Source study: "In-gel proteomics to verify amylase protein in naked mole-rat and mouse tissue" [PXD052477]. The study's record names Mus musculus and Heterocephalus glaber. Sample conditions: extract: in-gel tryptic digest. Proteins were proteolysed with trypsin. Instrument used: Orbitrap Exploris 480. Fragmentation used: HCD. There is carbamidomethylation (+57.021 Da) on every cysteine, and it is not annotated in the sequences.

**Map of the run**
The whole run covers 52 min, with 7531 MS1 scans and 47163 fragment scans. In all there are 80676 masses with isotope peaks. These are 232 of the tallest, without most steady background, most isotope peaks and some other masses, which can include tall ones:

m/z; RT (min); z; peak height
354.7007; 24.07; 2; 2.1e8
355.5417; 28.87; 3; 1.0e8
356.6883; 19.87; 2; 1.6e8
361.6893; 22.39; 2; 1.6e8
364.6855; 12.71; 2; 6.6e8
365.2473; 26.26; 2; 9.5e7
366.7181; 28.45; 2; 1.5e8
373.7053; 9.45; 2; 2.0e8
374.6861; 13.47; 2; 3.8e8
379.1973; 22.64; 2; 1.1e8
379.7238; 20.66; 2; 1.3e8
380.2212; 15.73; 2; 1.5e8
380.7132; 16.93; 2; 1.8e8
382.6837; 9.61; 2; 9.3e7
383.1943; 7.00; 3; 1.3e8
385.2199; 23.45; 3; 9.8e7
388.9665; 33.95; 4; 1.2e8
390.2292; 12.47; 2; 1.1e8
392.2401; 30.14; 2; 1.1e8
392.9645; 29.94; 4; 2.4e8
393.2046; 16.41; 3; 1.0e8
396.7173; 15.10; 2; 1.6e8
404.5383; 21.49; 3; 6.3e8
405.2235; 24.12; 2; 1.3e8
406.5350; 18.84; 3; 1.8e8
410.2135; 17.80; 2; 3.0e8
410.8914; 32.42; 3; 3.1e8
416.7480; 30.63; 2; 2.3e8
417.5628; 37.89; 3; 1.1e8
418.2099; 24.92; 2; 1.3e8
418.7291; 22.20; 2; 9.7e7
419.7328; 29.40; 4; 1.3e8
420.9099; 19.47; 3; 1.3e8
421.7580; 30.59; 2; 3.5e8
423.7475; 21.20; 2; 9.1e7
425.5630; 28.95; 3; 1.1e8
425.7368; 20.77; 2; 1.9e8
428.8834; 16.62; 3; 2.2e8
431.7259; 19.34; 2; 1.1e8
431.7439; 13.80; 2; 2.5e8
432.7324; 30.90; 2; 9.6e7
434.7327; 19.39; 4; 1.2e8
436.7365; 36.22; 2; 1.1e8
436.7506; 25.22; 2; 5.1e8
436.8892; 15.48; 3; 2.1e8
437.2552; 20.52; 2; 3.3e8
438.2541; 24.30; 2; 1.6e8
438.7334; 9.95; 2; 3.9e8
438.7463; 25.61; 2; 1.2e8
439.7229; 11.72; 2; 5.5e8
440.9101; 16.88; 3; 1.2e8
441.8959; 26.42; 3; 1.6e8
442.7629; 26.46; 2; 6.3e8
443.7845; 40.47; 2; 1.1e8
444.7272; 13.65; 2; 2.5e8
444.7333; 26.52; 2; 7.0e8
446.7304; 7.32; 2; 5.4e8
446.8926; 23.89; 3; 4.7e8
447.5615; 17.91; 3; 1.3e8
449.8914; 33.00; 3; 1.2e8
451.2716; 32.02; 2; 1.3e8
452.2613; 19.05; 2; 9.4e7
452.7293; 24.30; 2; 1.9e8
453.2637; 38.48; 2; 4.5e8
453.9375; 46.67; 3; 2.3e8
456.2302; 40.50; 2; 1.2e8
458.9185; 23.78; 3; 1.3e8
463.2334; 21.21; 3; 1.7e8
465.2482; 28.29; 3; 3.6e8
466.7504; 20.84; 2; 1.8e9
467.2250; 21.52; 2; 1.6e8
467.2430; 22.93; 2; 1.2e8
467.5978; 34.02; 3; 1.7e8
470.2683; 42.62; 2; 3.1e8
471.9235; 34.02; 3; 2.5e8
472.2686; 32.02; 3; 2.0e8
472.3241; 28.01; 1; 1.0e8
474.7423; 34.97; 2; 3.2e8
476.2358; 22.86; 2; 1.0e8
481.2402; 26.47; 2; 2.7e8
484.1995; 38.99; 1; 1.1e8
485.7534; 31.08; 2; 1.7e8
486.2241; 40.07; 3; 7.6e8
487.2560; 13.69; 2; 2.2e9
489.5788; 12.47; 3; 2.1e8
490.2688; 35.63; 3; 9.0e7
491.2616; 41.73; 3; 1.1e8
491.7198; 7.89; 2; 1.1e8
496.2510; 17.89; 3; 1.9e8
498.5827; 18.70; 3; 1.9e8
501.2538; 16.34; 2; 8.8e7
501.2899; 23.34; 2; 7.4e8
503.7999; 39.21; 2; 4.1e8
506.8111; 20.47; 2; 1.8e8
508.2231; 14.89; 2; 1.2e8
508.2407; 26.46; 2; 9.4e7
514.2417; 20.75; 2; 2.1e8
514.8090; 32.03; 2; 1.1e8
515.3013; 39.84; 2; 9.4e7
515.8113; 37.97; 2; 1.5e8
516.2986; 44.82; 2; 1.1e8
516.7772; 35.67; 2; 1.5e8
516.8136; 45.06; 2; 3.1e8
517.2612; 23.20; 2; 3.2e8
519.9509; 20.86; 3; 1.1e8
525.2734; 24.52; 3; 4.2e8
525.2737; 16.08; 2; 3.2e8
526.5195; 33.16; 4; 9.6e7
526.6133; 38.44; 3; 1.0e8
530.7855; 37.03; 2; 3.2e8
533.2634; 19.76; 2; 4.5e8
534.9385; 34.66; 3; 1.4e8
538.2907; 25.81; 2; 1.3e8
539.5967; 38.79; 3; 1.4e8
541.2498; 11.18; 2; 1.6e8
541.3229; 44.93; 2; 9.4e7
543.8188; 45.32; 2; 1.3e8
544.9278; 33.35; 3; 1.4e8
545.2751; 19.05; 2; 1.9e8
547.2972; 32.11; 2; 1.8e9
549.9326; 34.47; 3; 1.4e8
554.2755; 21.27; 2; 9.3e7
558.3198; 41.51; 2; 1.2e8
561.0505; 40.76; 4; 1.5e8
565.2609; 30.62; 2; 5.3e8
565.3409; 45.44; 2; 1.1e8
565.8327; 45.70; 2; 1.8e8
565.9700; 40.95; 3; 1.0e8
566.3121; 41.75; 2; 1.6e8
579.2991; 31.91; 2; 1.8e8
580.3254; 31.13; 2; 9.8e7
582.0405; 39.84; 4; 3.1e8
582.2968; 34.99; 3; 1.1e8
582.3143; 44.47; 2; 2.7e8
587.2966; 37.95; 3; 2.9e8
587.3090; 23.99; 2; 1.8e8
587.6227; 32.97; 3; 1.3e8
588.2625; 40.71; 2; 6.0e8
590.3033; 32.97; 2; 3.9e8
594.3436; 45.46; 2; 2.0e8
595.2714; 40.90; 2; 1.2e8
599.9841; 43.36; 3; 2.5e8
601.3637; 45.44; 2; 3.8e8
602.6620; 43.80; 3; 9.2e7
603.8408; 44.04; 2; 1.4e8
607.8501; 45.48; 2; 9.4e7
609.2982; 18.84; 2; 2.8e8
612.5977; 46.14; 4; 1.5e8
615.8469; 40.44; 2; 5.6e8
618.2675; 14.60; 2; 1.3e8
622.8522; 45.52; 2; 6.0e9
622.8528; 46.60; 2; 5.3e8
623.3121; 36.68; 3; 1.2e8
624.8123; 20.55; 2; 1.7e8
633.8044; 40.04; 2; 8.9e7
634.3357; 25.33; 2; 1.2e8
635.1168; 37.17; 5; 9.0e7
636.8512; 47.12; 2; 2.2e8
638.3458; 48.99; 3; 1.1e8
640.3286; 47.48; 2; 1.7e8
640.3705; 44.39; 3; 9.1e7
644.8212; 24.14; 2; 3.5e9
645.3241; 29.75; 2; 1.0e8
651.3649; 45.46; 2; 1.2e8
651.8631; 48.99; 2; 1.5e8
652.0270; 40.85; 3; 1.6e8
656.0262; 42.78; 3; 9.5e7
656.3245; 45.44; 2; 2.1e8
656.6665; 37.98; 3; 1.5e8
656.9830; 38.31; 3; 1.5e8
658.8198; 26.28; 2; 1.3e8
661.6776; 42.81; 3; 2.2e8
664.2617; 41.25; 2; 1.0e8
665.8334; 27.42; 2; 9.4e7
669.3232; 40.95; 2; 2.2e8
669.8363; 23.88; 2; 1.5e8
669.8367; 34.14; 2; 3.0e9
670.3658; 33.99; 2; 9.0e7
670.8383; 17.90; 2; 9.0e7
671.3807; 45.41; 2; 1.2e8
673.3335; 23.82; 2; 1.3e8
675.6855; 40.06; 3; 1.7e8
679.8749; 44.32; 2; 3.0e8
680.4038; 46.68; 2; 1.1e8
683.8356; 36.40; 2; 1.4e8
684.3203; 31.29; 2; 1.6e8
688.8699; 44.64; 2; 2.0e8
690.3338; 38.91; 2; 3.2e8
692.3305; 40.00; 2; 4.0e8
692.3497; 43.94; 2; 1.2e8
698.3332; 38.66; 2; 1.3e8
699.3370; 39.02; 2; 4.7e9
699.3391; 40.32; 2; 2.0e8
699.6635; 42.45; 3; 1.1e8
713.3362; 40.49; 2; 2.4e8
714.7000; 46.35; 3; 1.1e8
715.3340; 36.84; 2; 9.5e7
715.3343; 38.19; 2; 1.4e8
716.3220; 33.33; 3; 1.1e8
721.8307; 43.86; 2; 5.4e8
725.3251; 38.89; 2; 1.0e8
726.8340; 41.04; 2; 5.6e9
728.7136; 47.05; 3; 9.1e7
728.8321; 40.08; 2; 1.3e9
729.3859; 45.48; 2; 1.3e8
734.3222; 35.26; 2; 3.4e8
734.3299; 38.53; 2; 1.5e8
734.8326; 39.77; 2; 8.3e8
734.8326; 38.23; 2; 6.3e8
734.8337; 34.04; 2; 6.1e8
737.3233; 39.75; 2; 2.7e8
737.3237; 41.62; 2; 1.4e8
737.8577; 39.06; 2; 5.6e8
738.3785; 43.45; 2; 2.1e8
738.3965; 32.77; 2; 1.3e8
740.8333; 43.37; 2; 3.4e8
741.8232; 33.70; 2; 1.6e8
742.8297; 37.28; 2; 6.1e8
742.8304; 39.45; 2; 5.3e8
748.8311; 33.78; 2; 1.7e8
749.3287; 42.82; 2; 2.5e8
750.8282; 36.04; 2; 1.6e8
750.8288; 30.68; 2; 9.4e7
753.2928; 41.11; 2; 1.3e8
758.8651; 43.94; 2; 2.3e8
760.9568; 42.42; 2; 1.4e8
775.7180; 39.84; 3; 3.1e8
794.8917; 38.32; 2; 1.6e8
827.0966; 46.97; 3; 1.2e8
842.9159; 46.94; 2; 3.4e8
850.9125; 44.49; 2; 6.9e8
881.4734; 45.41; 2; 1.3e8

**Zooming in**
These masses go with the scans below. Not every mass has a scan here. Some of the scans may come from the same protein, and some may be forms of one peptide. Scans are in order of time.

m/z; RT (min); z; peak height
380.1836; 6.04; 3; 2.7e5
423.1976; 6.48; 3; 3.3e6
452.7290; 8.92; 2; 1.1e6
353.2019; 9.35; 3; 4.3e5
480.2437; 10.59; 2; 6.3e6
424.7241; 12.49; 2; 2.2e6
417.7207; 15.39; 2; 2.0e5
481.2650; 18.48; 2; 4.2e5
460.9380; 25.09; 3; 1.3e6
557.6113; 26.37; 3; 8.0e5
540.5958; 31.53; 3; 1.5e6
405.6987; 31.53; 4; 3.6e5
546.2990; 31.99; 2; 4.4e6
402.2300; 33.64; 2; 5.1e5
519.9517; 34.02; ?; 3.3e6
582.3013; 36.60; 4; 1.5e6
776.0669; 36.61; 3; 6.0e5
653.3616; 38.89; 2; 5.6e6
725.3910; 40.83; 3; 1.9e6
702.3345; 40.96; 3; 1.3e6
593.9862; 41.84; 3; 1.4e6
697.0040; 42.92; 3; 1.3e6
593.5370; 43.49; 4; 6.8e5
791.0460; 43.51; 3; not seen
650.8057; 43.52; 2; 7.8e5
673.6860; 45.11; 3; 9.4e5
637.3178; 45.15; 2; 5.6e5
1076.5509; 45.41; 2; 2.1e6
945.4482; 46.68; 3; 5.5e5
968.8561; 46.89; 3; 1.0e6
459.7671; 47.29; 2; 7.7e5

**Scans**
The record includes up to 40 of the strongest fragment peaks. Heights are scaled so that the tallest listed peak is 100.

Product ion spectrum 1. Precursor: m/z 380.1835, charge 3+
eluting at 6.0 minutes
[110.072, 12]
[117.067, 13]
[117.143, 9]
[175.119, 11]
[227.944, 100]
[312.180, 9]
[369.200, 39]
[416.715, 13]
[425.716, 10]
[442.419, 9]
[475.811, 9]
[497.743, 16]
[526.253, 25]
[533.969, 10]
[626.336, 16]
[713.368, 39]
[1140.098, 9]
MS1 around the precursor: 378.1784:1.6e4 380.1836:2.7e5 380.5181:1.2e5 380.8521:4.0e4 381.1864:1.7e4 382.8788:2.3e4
Fragment matches: 110.072 (imm(H)), 117.067 (a2), 175.119 (y1), 312.180 (y2), 369.200 (y3), 416.715 (y8-H2O 2+), 425.716 (y8 2+), 497.743 (y10 2+), 526.253 (y11 2+), 626.336 (y6), 713.368 (y7)
Putative peptide: SGSGHSSGLGHR
Confidence in the match: almost certain
Could also be: n/a

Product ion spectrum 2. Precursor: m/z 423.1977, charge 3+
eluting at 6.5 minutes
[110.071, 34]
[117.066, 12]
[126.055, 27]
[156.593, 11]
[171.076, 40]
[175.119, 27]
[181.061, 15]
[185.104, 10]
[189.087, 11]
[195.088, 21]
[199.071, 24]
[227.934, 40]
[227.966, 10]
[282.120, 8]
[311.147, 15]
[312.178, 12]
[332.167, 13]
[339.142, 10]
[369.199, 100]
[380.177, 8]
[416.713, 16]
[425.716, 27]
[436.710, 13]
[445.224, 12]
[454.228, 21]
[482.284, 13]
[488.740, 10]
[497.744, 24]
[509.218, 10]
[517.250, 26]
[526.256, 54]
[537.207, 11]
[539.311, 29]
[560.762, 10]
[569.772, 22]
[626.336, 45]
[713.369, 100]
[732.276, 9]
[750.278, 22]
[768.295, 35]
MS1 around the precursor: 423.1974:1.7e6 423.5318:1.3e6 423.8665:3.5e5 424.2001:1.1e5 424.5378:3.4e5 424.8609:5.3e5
Relative to scan 1, the neutral mass is about 129.04 Da heavier. The peaks in common include that scan's y1, y2, y3, y6, y7, y8 2+, y10 2+ and y11 2+.
Fragment matches: 110.071 (imm(H)), 156.593 (y2 2+), 175.119 (y1), 185.104 (y3 2+), 189.087 (a2), 195.088 (int. GH), 199.071 (b2-H2O), 282.120 (int. SGH), 312.178 (y2), 332.167 (y10 3+), 339.142 (int. GSGH), 369.199 (y3), 416.713 (y8-H2O 2+), 425.716 (y8 2+), 445.224 (y9-H2O 2+), 454.228 (y9 2+), 482.284 (y4), 488.740 (y10-H2O 2+), 497.744 (y10 2+), 517.250 (y11-H2O 2+), 526.256 (y11 2+), 537.207 (b6-H2O), 539.311 (y5), 560.762 (y12-H2O 2+), 569.772 (y12 2+), 626.336 (y6), 713.369 (y7), 768.295 (b9-H2O)
Putative peptide: ESGSGHSSGLGHR
Confidence in the match: almost certain
Could also be: n/a

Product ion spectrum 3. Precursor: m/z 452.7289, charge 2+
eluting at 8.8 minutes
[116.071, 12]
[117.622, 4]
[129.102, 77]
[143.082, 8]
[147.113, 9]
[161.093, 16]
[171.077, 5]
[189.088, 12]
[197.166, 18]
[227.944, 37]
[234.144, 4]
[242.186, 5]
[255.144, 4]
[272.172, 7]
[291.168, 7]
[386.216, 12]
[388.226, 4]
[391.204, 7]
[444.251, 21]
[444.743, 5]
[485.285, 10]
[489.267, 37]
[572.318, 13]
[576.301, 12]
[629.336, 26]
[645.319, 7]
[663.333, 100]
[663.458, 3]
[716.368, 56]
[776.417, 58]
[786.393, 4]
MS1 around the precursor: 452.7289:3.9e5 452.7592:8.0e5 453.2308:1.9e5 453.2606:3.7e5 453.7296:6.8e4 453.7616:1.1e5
Fragment matches: 161.093 (a2), 171.077 (b2-H2O), 189.088 (b2), 255.144 (y2-NH3), 272.172 (y2), 386.216 (y3), 485.285 (y4), 572.318 (y5), 629.336 (y6), 716.368 (y7)
Putative peptide: STSGSVNPR
Confidence in the match: almost certain
Could also be: n/a

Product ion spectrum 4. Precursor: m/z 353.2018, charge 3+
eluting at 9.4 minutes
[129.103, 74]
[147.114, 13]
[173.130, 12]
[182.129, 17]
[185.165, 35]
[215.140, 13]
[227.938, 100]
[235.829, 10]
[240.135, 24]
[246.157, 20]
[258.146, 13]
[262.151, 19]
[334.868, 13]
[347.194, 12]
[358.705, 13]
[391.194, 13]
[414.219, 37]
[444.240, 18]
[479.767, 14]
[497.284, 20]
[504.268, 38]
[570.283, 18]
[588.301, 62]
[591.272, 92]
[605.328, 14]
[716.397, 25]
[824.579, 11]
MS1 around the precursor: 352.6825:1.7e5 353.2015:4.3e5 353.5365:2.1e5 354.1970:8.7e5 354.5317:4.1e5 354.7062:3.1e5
Fragment matches: 129.103 (y1-H2O), 147.114 (y1), 185.165 (a2), 258.146 (y2-H2O), 347.194 (y3), 358.705 (y7 2+), 414.219 (y8-H2O 2+), 479.767 (y9 2+), 588.301 (y6), 716.397 (y7)
Putative peptide: VIEKGSPAEK
Confidence in the match: almost certain
Could also be: n/a

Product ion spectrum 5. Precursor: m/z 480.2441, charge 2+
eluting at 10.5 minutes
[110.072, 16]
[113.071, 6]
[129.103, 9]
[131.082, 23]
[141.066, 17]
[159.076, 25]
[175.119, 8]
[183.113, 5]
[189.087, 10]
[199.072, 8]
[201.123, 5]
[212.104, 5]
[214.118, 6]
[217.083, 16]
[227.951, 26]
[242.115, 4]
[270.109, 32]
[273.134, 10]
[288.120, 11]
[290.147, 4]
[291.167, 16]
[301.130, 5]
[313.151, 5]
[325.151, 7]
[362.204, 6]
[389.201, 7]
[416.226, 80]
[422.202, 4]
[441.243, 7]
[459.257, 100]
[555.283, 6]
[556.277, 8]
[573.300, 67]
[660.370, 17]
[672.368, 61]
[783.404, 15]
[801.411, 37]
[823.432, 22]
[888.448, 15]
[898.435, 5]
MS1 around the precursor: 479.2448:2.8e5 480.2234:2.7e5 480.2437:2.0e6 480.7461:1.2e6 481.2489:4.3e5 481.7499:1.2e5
Fragment matches: 129.103 (y1-H2O), 131.082 (a2), 141.066 (b2-H2O), 159.076 (b2), 189.087 (int. SE-CO), 199.072 (int. SE-H2O), 212.104 (int. NP), 214.118 (int. VN), 217.083 (int. SE), 270.109 (b3-H2O), 288.120 (b3), 291.167 (y3), 313.151 (int. PAGS), 362.204 (y4), 441.243 (y5-H2O), 459.257 (y5), 556.277 (y6-NH3), 573.300 (y6), 672.368 (y7), 783.404 (y8-H2O), 801.411 (y8), 888.448 (y9)
Putative peptide: ASEVNPAGSK
Confidence in the match: almost certain
Could also be: n/a

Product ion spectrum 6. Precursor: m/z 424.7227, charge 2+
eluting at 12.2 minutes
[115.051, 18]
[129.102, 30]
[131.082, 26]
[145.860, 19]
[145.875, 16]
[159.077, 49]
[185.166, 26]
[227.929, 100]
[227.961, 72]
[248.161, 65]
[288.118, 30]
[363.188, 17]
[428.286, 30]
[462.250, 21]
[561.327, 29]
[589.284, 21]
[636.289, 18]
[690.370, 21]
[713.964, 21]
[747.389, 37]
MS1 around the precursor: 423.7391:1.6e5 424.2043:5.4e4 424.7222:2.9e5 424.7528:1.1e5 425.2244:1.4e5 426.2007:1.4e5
Fragment matches: 129.102 (y1-H2O), 131.082 (a2), 159.077 (b2), 248.161 (y2), 288.118 (b3), 363.188 (y3), 462.250 (y4), 561.327 (y5), 690.370 (y6), 747.389 (y7)
Putative peptide: TGEVVDTK
Confidence in the match: almost certain
Could also be: n/a

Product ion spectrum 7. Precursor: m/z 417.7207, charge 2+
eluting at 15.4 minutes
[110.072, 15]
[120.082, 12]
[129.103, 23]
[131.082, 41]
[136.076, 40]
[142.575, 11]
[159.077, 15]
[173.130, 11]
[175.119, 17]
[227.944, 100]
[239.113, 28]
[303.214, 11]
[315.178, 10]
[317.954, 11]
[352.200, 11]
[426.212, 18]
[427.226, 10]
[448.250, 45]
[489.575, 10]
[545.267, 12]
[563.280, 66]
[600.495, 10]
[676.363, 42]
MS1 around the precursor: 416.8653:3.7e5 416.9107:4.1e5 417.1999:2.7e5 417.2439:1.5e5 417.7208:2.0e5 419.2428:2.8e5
Fragment matches: 131.082 (a2), 159.077 (b2), 175.119 (y1), 448.250 (y4), 545.267 (y5-H2O), 563.280 (y5), 676.363 (y6)
Putative peptide: SALDTATR
Confidence in the match: highly likely
Could also be: n/a

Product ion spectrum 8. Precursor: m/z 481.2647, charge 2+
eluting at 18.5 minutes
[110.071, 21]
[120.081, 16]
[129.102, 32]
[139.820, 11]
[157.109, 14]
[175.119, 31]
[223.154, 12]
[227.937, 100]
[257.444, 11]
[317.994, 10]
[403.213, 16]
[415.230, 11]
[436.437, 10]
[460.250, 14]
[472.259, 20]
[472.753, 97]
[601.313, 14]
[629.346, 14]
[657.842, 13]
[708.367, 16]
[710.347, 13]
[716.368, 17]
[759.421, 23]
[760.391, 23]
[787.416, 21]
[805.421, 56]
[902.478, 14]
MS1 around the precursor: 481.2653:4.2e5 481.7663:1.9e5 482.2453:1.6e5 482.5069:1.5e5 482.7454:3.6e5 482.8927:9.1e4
Fragment matches: 120.081 (imm(F)), 157.109 (y1-H2O), 175.119 (y1), 403.213 (y7 2+), 415.230 (y4-NH3), 472.259 (p-H2O 2+), 472.753 (p-NH3 2+), 629.346 (b5), 708.367 (y6), 716.368 (b6), 759.421 (a7), 787.416 (b7), 805.421 (y7)
Putative peptide: RPEFVSAR
Confidence in the match: highly likely
Could also be: n/a

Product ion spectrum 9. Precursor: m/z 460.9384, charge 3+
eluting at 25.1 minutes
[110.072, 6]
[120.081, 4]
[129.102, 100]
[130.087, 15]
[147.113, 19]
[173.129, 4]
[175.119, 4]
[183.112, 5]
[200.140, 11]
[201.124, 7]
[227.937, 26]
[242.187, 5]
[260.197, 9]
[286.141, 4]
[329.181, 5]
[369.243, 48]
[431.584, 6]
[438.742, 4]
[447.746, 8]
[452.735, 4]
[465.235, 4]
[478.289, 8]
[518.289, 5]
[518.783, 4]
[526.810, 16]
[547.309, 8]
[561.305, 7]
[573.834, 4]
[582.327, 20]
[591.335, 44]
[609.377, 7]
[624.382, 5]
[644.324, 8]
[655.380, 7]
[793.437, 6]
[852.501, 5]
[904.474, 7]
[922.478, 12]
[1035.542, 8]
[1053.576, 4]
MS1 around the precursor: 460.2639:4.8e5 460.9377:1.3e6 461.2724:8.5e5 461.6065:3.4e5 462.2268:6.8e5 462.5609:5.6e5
Fragment matches: 110.072 (imm(H)), 129.102 (y1-H2O), 130.087 (y1-NH3), 147.113 (y1), 173.129 (int. SL-CO), 183.112 (b2-NH3), 200.140 (b2), 201.124 (int. SL), 242.187 (y2-H2O), 260.197 (y2), 329.181 (b3), 369.243 (y6 2+), 478.289 (int. LRAH), 526.810 (y9 2+), 561.305 (b10 2+), 582.327 (y10-H2O 2+), 591.335 (y10 2+), 644.324 (b6), 655.380 (y11 2+), 852.501 (y7)
Putative peptide: AKESLDLRAHLK
Confidence in the match: almost certain
Could also be: n/a

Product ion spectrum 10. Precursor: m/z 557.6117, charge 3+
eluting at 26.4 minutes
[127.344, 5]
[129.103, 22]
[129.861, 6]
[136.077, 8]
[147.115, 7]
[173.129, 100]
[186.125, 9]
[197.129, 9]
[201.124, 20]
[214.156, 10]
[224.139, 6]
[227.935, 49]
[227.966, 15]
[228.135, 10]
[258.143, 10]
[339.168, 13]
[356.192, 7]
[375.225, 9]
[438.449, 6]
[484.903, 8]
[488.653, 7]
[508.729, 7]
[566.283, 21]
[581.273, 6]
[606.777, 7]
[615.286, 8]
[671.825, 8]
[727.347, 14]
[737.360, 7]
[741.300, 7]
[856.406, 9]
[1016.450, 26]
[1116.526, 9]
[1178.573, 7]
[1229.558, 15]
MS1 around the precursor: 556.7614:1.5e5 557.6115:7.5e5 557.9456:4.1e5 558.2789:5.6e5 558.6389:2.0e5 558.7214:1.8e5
Fragment matches: 129.103 (y1-H2O), 147.115 (y1), 173.129 (a2), 201.124 (b2), 228.135 (int. VQ), 258.143 (y2-H2O), 356.192 (int. QLN), 375.225 (y3), 508.729 (y8 2+), 606.777 (y10-NH3 2+), 615.286 (y10 2+), 671.825 (y11 2+), 727.347 (y12-NH3 2+), 856.406 (y7), 1016.450 (y8), 1229.558 (y10)
Putative peptide: TVQLNVCSHEQVEK
Confidence in the match: almost certain
Could also be: n/a

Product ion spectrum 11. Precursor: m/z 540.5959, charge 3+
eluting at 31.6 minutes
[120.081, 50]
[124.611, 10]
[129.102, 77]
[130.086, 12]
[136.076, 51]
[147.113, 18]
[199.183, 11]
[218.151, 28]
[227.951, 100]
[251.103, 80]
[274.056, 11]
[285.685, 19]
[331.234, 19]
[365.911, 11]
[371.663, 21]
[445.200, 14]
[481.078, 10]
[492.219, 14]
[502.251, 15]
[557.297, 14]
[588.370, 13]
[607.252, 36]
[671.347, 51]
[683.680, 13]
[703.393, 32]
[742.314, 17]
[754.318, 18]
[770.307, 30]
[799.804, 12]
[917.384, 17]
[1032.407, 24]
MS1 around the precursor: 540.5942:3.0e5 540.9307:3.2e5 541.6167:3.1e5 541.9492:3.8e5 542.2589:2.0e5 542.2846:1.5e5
Fragment matches: 120.081 (imm(F)), 129.102 (y1-H2O), 130.086 (y1-NH3), 136.076 (imm(Y)), 147.113 (y1), 218.151 (y2), 251.103 (a2), 285.685 (y5-H2O 2+), 331.234 (y3), 492.219 (b4), 502.251 (y12 3+), 588.370 (y5), 607.252 (b5), 671.347 (y11 2+), 703.393 (y6), 742.314 (a6), 770.307 (b6), 917.384 (b7), 1032.407 (b8)
Putative peptide: DYGRDYFDEKIAK
Confidence in the match: almost certain
Could also be: n/a

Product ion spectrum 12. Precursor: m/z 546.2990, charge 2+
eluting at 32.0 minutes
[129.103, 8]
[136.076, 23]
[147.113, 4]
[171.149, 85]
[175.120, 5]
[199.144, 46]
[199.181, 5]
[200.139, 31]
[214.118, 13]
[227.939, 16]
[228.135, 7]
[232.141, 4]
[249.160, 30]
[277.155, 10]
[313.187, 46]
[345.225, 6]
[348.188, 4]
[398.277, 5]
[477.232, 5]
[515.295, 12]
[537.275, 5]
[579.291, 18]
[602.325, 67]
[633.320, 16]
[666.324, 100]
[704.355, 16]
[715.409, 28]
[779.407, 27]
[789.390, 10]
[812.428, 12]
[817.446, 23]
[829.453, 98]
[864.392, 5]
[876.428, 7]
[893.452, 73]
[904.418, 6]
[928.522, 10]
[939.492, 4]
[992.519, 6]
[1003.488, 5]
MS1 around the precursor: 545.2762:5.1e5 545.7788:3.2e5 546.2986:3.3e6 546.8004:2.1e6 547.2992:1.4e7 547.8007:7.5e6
Fragment matches: 171.149 (a2), 175.120 (y1), 199.144 (b2), 200.139 (int. NI-CO), 214.118 (int. VN), 228.135 (int. NI), 232.141 (y2), 313.187 (b3), 345.225 (y3), 515.295 (y5-CH4SO), 579.291 (y5), 602.325 (y6-CH4SO), 666.324 (y6), 715.409 (y7-CH4SO), 779.407 (y7), 829.453 (y8-CH4SO), 876.428 (y8-NH3), 893.452 (y8), 928.522 (y9-CH4SO), 992.519 (y9)
Putative peptide: VVNISSM[+15.9949]LGR
Confidence in the match: almost certain
Could also be: n/a

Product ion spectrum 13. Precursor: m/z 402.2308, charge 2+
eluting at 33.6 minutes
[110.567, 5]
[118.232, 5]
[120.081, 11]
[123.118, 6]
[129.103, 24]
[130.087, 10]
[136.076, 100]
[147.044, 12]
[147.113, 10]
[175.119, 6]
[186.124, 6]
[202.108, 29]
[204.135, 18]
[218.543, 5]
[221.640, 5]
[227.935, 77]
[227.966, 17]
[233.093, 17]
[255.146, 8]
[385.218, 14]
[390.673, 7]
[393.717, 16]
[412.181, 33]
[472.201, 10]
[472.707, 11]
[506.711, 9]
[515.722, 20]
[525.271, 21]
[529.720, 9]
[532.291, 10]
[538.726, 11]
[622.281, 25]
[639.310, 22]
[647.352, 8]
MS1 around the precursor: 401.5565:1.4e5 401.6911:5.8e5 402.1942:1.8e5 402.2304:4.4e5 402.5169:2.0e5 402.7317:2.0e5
Fragment matches: no assignments
Putative peptide: unidentified

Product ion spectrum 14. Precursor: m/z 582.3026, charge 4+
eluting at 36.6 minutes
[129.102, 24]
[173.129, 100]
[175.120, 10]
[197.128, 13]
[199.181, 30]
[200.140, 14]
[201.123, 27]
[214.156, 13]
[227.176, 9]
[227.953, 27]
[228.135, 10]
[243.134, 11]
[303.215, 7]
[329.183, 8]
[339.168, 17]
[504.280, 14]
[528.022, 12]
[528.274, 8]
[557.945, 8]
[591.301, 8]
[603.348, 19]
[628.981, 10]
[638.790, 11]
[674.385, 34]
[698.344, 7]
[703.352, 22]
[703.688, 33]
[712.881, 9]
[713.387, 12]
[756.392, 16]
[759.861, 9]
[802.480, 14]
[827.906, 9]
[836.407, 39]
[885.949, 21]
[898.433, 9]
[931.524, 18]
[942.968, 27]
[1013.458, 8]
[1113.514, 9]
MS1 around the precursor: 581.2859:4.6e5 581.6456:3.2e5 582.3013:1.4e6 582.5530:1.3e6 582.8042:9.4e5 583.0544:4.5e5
Against scan 10, the neutral mass is about 655.37 Da heavier. Shared peaks include scan 10's b2. Shifted by that mass, divided by the ion's charge: that scan's y1 to 802.480 (y7 here), y8 2+ to 836.407 (y14 2+ here), y10 2+ to 942.968 (y16 2+ here).
Fragment matches: 173.129 (a2), 175.120 (y1), 200.140 (int. KA), 201.123 (b2), 228.135 (int. VQ), 329.183 (b3), 504.280 (y4), 557.945 (y14 3+), 603.348 (y5), 628.981 (y16 3+), 674.385 (y6), 698.344 (b12 2+), 712.881 (y12 2+), 713.387 (y12 2+ isotope), 756.392 (y13 2+), 802.480 (y7), 827.906 (y14-NH3 2+), 836.407 (y14 2+), 885.949 (y15 2+), 931.524 (y8), 942.968 (y16 2+)
Putative peptide: TVQLNVCSHEQVEKAVETVR
Confidence in the match: almost certain
Could also be: n/a

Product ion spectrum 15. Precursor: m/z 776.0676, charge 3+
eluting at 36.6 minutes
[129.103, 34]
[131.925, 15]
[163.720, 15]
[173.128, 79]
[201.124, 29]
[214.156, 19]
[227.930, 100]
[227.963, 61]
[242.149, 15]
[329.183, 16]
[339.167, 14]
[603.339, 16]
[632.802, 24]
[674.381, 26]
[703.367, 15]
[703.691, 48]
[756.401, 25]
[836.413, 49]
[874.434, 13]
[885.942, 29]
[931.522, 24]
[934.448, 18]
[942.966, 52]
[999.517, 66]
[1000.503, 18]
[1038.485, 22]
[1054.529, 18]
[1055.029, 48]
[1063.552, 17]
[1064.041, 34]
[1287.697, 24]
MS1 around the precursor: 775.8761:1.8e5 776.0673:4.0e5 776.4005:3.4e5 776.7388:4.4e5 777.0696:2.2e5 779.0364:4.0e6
Same neutral mass as scan 14, in a different charge state and at about the same time. The peaks in common include scan 14's b3, y5, y6, y8, y13 2+, y14 2+, y15 2+ and y16 2+.
Fragment matches: 173.128 (a2), 201.124 (b2), 214.156 (int. QL-CO), 242.149 (int. QL), 329.183 (b3), 603.339 (y5), 674.381 (y6), 756.401 (y13 2+), 836.413 (y14 2+), 885.942 (y15 2+), 931.522 (y8), 934.448 (y16-NH3 2+), 942.966 (y16 2+), 999.517 (y17 2+), 1054.529 (y18-H2O 2+), 1055.029 (y18-NH3 2+), 1063.552 (y18 2+), 1287.697 (y11)
Putative peptide: TVQLNVCSHEQVEKAVETVR
Confidence in the match: almost certain
Could also be: n/a

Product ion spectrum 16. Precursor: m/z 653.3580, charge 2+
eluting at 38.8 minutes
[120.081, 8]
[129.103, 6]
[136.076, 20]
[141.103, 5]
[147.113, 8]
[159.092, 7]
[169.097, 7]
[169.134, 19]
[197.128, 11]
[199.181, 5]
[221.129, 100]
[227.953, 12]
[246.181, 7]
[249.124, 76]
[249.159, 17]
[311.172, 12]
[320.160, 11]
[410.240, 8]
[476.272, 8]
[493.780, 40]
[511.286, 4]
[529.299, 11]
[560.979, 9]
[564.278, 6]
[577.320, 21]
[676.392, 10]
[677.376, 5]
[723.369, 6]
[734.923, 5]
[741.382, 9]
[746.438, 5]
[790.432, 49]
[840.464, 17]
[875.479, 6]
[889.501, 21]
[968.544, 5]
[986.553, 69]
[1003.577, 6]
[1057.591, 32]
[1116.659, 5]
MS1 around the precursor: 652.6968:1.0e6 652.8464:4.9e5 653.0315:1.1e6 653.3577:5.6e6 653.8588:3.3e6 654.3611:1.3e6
Fragment matches: no assignments
Putative peptide: no peptide assigned

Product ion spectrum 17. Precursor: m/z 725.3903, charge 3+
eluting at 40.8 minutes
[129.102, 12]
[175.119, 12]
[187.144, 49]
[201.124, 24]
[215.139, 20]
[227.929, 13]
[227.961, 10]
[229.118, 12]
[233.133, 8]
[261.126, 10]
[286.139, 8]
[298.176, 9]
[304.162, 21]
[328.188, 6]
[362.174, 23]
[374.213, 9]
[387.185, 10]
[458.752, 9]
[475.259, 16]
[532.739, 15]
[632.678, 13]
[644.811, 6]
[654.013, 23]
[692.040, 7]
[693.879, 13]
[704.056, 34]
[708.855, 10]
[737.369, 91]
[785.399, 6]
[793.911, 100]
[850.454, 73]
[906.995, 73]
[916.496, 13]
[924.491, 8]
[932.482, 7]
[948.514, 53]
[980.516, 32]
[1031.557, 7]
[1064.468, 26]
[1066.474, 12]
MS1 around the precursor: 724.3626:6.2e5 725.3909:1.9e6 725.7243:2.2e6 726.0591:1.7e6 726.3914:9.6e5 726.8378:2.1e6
Fragment matches: 175.119 (y1), 187.144 (a2), 215.139 (b2), 233.133 (int. LM[+15.9949]-CO), 261.126 (int. LM[+15.9949]), 298.176 (b3-CH4SO), 304.162 (y2), 362.174 (b3), 374.213 (int. LM[+15.9949]L), 475.259 (b4), 644.811 (y10 2+), 654.013 (y16 3+), 704.056 (p-CH4SO 3+), 708.855 (y11 2+), 737.369 (y12 2+), 785.399 (y13-NH3 2+), 793.911 (y13 2+), 850.454 (y14 2+), 906.995 (y15 2+), 948.514 (y16-CH4SO 2+), 980.516 (y16 2+)
Putative peptide: TLM[+15.9949]LLIGKQELEREAEER
Confidence in the match: almost certain
Could also be: n/a

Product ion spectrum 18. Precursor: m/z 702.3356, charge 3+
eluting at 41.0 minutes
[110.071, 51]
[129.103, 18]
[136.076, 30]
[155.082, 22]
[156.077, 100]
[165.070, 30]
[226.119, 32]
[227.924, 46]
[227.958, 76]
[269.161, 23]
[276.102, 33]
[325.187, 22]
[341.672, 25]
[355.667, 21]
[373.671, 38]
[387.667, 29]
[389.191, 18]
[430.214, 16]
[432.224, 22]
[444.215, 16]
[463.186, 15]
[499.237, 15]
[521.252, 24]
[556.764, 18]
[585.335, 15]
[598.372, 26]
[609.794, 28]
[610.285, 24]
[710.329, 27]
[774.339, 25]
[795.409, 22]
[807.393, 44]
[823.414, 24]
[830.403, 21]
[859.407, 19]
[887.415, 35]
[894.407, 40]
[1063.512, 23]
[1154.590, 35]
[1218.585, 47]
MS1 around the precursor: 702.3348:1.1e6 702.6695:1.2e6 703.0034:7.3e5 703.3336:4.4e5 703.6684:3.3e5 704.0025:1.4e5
Fragment matches: 110.071 (imm(H)), 136.076 (imm(Y)), 155.082 (int. PG), 156.077 (y1), 226.119 (int. PGA), 269.161 (y2), 325.187 (int. PGAV), 387.667 (b6 2+), 432.224 (y3), 444.215 (b7 2+), 463.186 (int. SDM[+15.9949]I), 521.252 (b9 2+), 556.764 (b10 2+), 609.794 (y11 2+), 774.339 (b6), 830.403 (y7-CH4SO), 887.415 (b7), 894.407 (y7), 1154.590 (y11-CH4SO), 1218.585 (y11)
Putative peptide: MQIM[+31.9898]THLPGAVSDM[+15.9949]IYIH
Confidence in the match: less likely
Could also be: M[+31.9898]QIMTHLPGAVSDM[+15.9949]IYIH - less likely
The fragments leave the site open.

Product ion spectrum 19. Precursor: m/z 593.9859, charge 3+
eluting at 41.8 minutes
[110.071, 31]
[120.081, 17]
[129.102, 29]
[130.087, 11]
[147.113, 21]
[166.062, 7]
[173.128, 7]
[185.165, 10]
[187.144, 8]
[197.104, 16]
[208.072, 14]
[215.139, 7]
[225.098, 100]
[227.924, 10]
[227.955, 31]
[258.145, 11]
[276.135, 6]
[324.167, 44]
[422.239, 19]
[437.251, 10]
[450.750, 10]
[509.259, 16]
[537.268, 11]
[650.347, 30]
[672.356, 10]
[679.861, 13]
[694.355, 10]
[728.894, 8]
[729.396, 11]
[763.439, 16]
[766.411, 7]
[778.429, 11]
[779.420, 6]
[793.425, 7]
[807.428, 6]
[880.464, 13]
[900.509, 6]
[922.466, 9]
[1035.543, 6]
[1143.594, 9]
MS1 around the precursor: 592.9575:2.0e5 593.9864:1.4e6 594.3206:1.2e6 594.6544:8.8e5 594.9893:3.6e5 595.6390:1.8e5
Fragment matches: 110.071 (imm(H)), 120.081 (imm(F)), 129.102 (y1-H2O), 130.087 (y1-NH3), 147.113 (y1), 197.104 (a2), 225.098 (b2), 258.145 (y2-NH3), 276.135 (int. FQ), 324.167 (b3), 422.239 (y3), 437.251 (b4), 450.750 (y7 2+), 509.259 (b9 2+), 537.268 (y4), 650.347 (y5), 672.356 (y11 2+), 679.861 (b12 2+), 728.894 (y12 2+), 729.396 (y12 2+ isotope), 763.439 (y6), 766.411 (b7), 778.429 (y13 2+), 880.464 (b8), 900.509 (y7), 1143.594 (y9)
Putative peptide: SHVLSIENHILDFQK
Confidence in the match: almost certain
Could also be: n/a

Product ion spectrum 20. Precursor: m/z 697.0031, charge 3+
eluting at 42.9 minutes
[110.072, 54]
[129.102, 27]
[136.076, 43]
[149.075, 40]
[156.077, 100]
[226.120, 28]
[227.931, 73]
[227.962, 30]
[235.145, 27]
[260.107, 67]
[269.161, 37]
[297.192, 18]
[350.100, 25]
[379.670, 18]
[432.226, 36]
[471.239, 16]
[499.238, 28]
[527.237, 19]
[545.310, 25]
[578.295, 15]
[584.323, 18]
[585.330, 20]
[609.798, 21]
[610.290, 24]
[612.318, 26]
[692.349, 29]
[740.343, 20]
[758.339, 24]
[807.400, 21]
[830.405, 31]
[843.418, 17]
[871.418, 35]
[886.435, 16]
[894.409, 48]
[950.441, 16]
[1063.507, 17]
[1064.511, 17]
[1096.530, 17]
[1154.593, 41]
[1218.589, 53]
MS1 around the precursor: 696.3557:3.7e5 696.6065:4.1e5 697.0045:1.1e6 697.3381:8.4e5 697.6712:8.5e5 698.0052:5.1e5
Fragment matches: 110.072 (imm(H)), 136.076 (imm(Y)), 156.077 (y1), 226.120 (int. PGA), 260.107 (b2), 269.161 (y2), 350.100 (int. SDM[+15.9949]), 379.670 (b6 2+), 432.226 (y3), 499.238 (int. IM[+15.9949]TH), 545.310 (y4), 609.798 (y11 2+), 692.349 (y5), 758.339 (b6), 830.405 (y7-CH4SO), 843.418 (a7), 871.418 (b7), 894.409 (y7), 1064.511 (y9), 1096.530 (b10), 1154.593 (y11-CH4SO), 1218.589 (y11)
Putative peptide: MQIM[+15.9949]THLPGAVSDM[+15.9949]IYIH
Confidence in the match: almost certain
Could also be: n/a

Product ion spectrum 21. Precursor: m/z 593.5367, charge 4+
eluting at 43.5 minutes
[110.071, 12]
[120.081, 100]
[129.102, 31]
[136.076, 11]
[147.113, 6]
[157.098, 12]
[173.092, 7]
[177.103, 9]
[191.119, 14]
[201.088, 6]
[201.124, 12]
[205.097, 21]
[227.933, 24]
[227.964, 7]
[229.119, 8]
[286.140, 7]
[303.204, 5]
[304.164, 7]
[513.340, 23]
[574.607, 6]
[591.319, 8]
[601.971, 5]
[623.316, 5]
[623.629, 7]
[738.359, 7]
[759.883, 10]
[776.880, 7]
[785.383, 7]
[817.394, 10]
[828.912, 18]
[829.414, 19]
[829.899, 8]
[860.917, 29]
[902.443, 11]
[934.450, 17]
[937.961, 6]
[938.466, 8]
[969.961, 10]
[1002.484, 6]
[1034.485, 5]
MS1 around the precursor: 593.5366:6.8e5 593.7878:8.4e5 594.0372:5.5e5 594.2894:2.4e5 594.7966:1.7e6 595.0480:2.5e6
Fragment matches: 110.071 (imm(H)), 120.081 (imm(F)), 129.102 (y1-H2O), 136.076 (imm(Y)), 147.113 (y1), 157.098 (int. GV), 173.092 (int. EA-CO), 177.103 (a2), 201.088 (int. EA), 201.124 (int. VE-CO), 205.097 (b2), 229.119 (int. VE), 286.140 (int. GVE), 303.204 (y3), 304.164 (b3), 513.340 (y5), 623.316 (y10 2+), 738.359 (b7), 759.883 (y12 2+), 817.394 (y13 2+), 828.912 (y14-CH4SO 2+), 829.414 (y14-CH4SO 2+ isotope), 860.917 (y14 2+), 902.443 (y15-CH4SO 2+), 934.450 (y15 2+), 937.961 (y16-CH4SO 2+), 938.466 (y16-CH4SO 2+ isotope), 969.961 (y16 2+), 1002.484 (y17-CH4SO 2+), 1034.485 (y17 2+)
Putative peptide: FGVEAFSDCLRYEM[+15.9949]HPLGVK
Confidence in the match: almost certain
Could also be: n/a

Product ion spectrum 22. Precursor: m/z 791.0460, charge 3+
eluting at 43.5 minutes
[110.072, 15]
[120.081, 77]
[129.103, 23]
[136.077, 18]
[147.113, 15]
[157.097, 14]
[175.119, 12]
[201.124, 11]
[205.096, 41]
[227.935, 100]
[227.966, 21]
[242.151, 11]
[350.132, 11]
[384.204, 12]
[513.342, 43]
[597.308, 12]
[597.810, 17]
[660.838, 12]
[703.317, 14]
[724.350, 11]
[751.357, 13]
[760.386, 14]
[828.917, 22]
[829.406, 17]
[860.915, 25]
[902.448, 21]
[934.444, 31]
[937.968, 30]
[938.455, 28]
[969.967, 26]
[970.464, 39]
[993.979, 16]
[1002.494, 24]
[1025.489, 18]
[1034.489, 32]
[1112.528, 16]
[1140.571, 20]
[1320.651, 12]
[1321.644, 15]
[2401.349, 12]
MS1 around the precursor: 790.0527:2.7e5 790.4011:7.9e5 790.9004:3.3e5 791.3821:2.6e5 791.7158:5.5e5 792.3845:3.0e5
The same neutral mass as scan 21, at another charge and at about the same time. Shared peaks include that scan's b2, y1, y5, y14 2+, y15 2+, y16 2+ and y17 2+.
Fragment matches: 110.072 (imm(H)), 120.081 (imm(F)), 129.103 (y1-H2O), 136.077 (imm(Y)), 147.113 (y1), 157.097 (int. GV), 205.096 (b2), 350.132 (int. FSD), 513.342 (y5), 751.357 (y12-NH3 2+), 828.917 (y14-CH4SO 2+), 860.915 (y14 2+), 902.448 (y15-CH4SO 2+), 934.444 (y15 2+), 937.968 (y16-CH4SO 2+), 969.967 (y16 2+), 970.464 (y16 2+ isotope), 1002.494 (y17-CH4SO 2+), 1025.489 (y17-H2O 2+), 1034.489 (y17 2+), 1112.528 (y19 2+)
Putative peptide: FGVEAFSDCLRYEM[+15.9949]HPLGVK
Confidence in the match: highly likely
Could also be: n/a

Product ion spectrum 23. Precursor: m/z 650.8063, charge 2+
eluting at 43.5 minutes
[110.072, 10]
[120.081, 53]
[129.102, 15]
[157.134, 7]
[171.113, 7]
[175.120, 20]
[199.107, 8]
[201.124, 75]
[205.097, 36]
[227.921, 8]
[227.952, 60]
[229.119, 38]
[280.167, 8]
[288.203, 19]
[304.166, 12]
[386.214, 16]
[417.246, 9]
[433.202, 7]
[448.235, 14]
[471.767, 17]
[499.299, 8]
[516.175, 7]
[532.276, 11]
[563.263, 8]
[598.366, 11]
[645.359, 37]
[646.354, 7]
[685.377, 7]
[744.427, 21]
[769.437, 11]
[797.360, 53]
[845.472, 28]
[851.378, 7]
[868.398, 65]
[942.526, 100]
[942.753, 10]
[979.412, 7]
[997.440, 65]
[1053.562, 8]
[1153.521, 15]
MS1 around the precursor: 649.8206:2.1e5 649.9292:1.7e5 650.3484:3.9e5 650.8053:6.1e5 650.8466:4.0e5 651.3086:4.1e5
Fragment matches: 120.081 (imm(F)), 175.120 (y1), 201.124 (int. VE-CO), 205.097 (b2), 229.119 (int. VE), 288.203 (y2), 304.166 (b3), 433.202 (b4), 448.235 (y3), 563.263 (y4), 797.360 (y6), 851.378 (y7-NH3), 868.398 (y7), 997.440 (y8), 1153.521 (y10)
Putative peptide: FGVEAFSDCLR
Confidence in the match: almost certain
Could also be: n/a

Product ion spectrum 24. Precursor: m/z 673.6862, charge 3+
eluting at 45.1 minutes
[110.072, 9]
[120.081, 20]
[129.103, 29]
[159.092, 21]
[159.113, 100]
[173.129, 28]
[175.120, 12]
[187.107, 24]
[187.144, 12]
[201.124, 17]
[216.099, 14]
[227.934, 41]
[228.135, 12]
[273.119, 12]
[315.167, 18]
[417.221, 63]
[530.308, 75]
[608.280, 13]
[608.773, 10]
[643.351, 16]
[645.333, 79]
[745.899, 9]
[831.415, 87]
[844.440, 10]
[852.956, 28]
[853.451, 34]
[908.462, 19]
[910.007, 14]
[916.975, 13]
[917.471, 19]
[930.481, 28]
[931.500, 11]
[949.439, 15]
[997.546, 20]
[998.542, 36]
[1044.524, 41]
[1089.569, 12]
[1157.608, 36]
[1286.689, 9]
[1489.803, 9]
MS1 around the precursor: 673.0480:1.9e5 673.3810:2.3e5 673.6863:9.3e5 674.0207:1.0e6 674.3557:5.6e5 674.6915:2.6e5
Fragment matches: 120.081 (imm(F)), 159.092 (imm(W)), 159.113 (a2), 175.120 (y1), 187.107 (b2), 216.099 (int. QS), 228.135 (int. VQ), 273.119 (int. SQG), 315.167 (b3), 417.221 (y4), 530.308 (y5), 643.351 (y11 2+), 645.333 (y6), 831.415 (y7), 844.440 (b8-H2O), 908.462 (y16-NH3 2+), 916.975 (y16 2+), 917.471 (y16 2+ isotope), 930.481 (y8), 1044.524 (y9), 1089.569 (b10), 1157.608 (y10), 1489.803 (y13)
Putative peptide: SVQSQGFKLNVWDIGGQR
Confidence in the match: almost certain
Could also be: n/a

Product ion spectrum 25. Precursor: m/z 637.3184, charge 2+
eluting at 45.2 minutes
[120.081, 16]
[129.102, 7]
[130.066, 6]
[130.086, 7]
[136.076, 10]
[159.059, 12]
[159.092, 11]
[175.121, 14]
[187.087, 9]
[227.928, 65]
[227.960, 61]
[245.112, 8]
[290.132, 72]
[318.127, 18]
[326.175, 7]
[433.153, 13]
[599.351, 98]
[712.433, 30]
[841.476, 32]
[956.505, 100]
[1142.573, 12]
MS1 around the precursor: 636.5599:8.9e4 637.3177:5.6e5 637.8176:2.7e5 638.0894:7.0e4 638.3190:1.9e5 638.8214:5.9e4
Fragment matches: 159.092 (imm(W)), 175.121 (y1), 290.132 (a2), 318.127 (b2), 433.153 (b3), 599.351 (y5), 712.433 (y6), 841.476 (y7), 956.505 (y8), 1142.573 (y9)
Putative peptide: MWDELPEVVR
Confidence in the match: almost certain
Could also be: n/a

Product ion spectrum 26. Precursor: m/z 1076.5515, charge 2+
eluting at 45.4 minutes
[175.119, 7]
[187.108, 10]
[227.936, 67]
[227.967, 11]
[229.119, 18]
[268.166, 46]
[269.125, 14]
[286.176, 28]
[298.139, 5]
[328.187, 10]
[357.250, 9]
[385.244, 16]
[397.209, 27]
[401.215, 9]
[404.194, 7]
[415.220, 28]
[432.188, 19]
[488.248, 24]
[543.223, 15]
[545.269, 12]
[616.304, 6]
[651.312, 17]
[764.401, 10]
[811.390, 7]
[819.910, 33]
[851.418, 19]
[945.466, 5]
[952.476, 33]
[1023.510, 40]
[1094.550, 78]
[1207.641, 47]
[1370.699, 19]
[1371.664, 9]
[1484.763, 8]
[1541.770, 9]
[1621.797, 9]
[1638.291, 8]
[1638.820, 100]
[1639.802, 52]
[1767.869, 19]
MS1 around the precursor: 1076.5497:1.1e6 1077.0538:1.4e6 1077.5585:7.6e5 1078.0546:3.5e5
Fragment matches: 175.119 (y1), 187.108 (b2), 229.119 (int. VE), 268.166 (b3-H2O), 269.125 (int. PGN), 286.176 (b3), 328.187 (int. VVE), 357.250 (a4), 385.244 (b4), 401.215 (y3), 415.220 (int. SVVE), 432.188 (int. PGNY), 488.248 (y4), 545.269 (int. PGNYI), 651.312 (y5), 764.401 (y6), 811.390 (y15-NH3 2+), 819.910 (y15 2+), 851.418 (y7), 945.466 (b9), 952.476 (y8), 1023.510 (y9), 1094.550 (y10), 1207.641 (y11), 1370.699 (y12), 1371.664 (b14-NH3), 1484.763 (y13), 1541.770 (y14), 1621.797 (y15-NH3), 1638.820 (y15), 1767.869 (y16)
Putative peptide: VSVVEPGNYIAATSLYSPER
Confidence in the match: almost certain
Could also be: n/a

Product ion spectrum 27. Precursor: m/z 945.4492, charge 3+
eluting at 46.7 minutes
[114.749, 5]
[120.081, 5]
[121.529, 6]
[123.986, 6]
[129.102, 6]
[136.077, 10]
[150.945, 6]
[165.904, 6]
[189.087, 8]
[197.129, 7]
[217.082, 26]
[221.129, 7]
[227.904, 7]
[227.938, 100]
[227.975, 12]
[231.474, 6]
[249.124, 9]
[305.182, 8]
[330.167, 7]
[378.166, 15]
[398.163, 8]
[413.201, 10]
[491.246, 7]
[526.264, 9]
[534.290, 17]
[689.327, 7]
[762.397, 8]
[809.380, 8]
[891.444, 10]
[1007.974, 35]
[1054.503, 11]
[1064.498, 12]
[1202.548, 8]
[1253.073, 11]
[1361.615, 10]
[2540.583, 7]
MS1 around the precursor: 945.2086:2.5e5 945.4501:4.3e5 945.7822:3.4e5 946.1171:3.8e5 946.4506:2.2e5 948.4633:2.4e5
Fragment matches: 120.081 (imm(F)), 129.102 (y1-H2O), 136.077 (imm(Y)), 189.087 (a2), 217.082 (b2), 221.129 (int. TF-CO), 249.124 (int. TF), 305.182 (y3), 330.167 (b3), 378.166 (int. TFE), 413.201 (b4-H2O), 526.264 (int. PDNAK), 534.290 (y5), 689.327 (b6-H2O), 762.397 (y7), 809.380 (y13 2+), 891.444 (y8), 1007.974 (y17 2+), 1054.503 (y9), 1064.498 (y18 2+), 1202.548 (y20 2+), 1253.073 (y21 2+), 1361.615 (y11)
Putative peptide: SEITFELPDNAKQCFYEDITQGTK
Confidence in the match: almost certain
Could also be: n/a

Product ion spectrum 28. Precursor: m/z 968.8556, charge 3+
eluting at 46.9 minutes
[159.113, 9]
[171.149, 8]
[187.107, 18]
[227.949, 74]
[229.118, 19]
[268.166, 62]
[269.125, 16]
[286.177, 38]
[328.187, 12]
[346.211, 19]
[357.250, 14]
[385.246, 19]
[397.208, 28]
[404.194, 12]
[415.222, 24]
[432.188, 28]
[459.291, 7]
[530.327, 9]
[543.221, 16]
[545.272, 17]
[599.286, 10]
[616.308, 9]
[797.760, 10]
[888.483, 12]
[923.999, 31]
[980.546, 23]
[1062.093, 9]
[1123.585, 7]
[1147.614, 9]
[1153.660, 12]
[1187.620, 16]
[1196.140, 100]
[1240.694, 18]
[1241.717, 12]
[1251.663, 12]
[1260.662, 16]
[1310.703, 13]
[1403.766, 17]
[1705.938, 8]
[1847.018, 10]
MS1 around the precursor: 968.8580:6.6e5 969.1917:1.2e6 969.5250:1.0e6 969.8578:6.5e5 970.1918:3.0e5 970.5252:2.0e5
Against scan 26, the neutral mass is about 752.46 Da heavier. Recurring here: scan 26's b2, b3 and b4. Shifted by that mass, divided by the ion's charge: that scan's y3 to 1153.660 (y10 here), y4 to 1240.694 (y11 here), y5 to 1403.766 (y12 here), y10 to 1847.018 (y17 here), y15 2+ to 1196.140 (y22 2+ here).
Fragment matches: 159.113 (a2), 187.107 (b2), 229.118 (int. VE), 268.166 (b3-H2O), 269.125 (int. PGN), 286.177 (b3), 328.187 (int. VVE), 346.211 (y3), 357.250 (a4), 385.246 (b4), 415.222 (int. SVVE), 432.188 (int. PGNY), 459.291 (y4), 530.327 (y5), 545.272 (int. PGNYI), 616.308 (int. PGNYIA), 888.483 (y16 2+), 923.999 (y17 2+), 980.546 (y18 2+), 1062.093 (y19 2+), 1147.614 (y21 2+), 1153.660 (y10), 1187.620 (y22-NH3 2+), 1196.140 (y22 2+), 1240.694 (y11), 1251.663 (y23-H2O 2+), 1260.662 (y23 2+), 1403.766 (y12), 1847.018 (y17)
Putative peptide: VSVVEPGNYIAATSLYSPERIQAIAQK
Confidence in the match: almost certain
Could also be: n/a

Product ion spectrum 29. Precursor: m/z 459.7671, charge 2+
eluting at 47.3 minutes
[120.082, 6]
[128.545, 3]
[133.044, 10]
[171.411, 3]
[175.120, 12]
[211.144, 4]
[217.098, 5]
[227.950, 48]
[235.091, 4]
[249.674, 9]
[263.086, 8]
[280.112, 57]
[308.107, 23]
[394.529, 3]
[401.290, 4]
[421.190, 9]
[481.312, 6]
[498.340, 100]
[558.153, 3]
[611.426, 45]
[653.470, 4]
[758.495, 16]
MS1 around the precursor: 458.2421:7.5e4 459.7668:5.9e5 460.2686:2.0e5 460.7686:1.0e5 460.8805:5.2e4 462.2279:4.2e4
Fragment matches: 120.082 (imm(F)), 133.044 (a1), 175.120 (y1), 211.144 (int. LP), 249.674 (y4 2+), 280.112 (a2), 308.107 (b2), 401.290 (y3), 421.190 (b3), 481.312 (y4-NH3), 498.340 (y4), 611.426 (y5), 758.495 (y6)
Putative peptide: CFLPLLR
Confidence in the match: almost certain
Could also be: n/a

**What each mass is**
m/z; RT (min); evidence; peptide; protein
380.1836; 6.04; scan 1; SGSGHSSGLGHR; HRNR of Homo sapiens, a contaminant
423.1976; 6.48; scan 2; ESGSGHSSGLGHR; HRNR of Homo sapiens, a contaminant
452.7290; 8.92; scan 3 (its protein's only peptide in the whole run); STSGSVNPR; Map1s (rests on one peptide)
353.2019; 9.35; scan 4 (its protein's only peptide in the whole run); VIEKGSPAEK; Pdzk1 (rests on one peptide)
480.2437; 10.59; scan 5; ASEVNPAGSK; Bdh1
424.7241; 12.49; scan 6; TGEVVDTK; Fam3c
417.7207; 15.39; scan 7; SALDTATR; Fam3c
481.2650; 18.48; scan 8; RPEFVSAR; Zc3hav1
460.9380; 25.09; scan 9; AKESLDLRAHLK; TNNI3
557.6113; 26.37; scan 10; TVQLNVCSHEQVEK; Bdh1
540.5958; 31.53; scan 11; DYGRDYFDEKIAK; Bdh1
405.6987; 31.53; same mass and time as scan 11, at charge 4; DYGRDYFDEKIAK; Bdh1
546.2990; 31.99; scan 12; VVNISSM[+15.9949]LGR; Bdh1
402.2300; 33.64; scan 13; no label; -
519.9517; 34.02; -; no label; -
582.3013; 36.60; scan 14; TVQLNVCSHEQVEKAVETVR; Bdh1
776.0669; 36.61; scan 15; TVQLNVCSHEQVEKAVETVR; Bdh1
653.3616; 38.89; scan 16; no label; -
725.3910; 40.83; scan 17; TLM[+15.9949]LLIGKQELEREAEER; TNNI3
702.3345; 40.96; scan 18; MQIM[+31.9898]THLPGAVSDM[+15.9949]IYIH (only a guess); Bdh1, if the peptide is right
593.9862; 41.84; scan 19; SHVLSIENHILDFQK; Zc3hav1
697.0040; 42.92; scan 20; MQIM[+15.9949]THLPGAVSDM[+15.9949]IYIH; Bdh1
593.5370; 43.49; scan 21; FGVEAFSDCLRYEM[+15.9949]HPLGVK; Bdh1
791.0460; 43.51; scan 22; FGVEAFSDCLRYEM[+15.9949]HPLGVK; Bdh1
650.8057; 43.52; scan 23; FGVEAFSDCLR; Bdh1
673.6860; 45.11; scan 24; SVQSQGFKLNVWDIGGQR; Arl3
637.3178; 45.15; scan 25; MWDELPEVVR; Bdh1
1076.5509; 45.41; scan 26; VSVVEPGNYIAATSLYSPER; Bdh1
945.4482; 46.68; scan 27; SEITFELPDNAKQCFYEDITQGTK; TIR domain-containing adapter molecule 2 (A0AAX6NSZ5)
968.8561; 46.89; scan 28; VSVVEPGNYIAATSLYSPERIQAIAQK; Bdh1
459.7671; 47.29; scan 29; CFLPLLR; Bdh1

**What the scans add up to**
- Scans 1 and 2: 2 peptides of Hornerin (HRNR, Q86YZ3, Homo sapiens), a common contaminant. These scans cover residues 1041-1053 of its 2850 residues.
- Scans 5, 10, 11, 12, 14, 15, 20, 21, 22, 23, 25, 26, 28 and 29: 12 peptides of D-beta-hydroxybutyrate dehydrogenase, mitochondrial (Bdh1, G5ALD6, Heterocephalus glaber). These scans cover residues 48-57, 110-129, 179-185, 191-200, 214-270, 272-284 and 327-344 of its 344 residues. Scan 18 may belong here too.
- Scans 6 and 7: 2 peptides of Protein FAM3C isoform X1 (Fam3c, A0AAX6R7N4, Heterocephalus glaber). These scans cover residues 42-49 and 113-120 of its 280 residues.
- Scans 8 and 19: 2 peptides of Zinc finger CCCH-type antiviral protein 1 (Zc3hav1, A0AAX6TFM5, Heterocephalus glaber). These scans cover residues 549-563 and 667-674 of its 909 residues.
- Scans 9 and 17: 2 peptides of Troponin I, cardiac muscle (TNNI3, A0A0P6JF09, Heterocephalus glaber). These scans cover residues 52-69 and 164-175 of its 211 residues.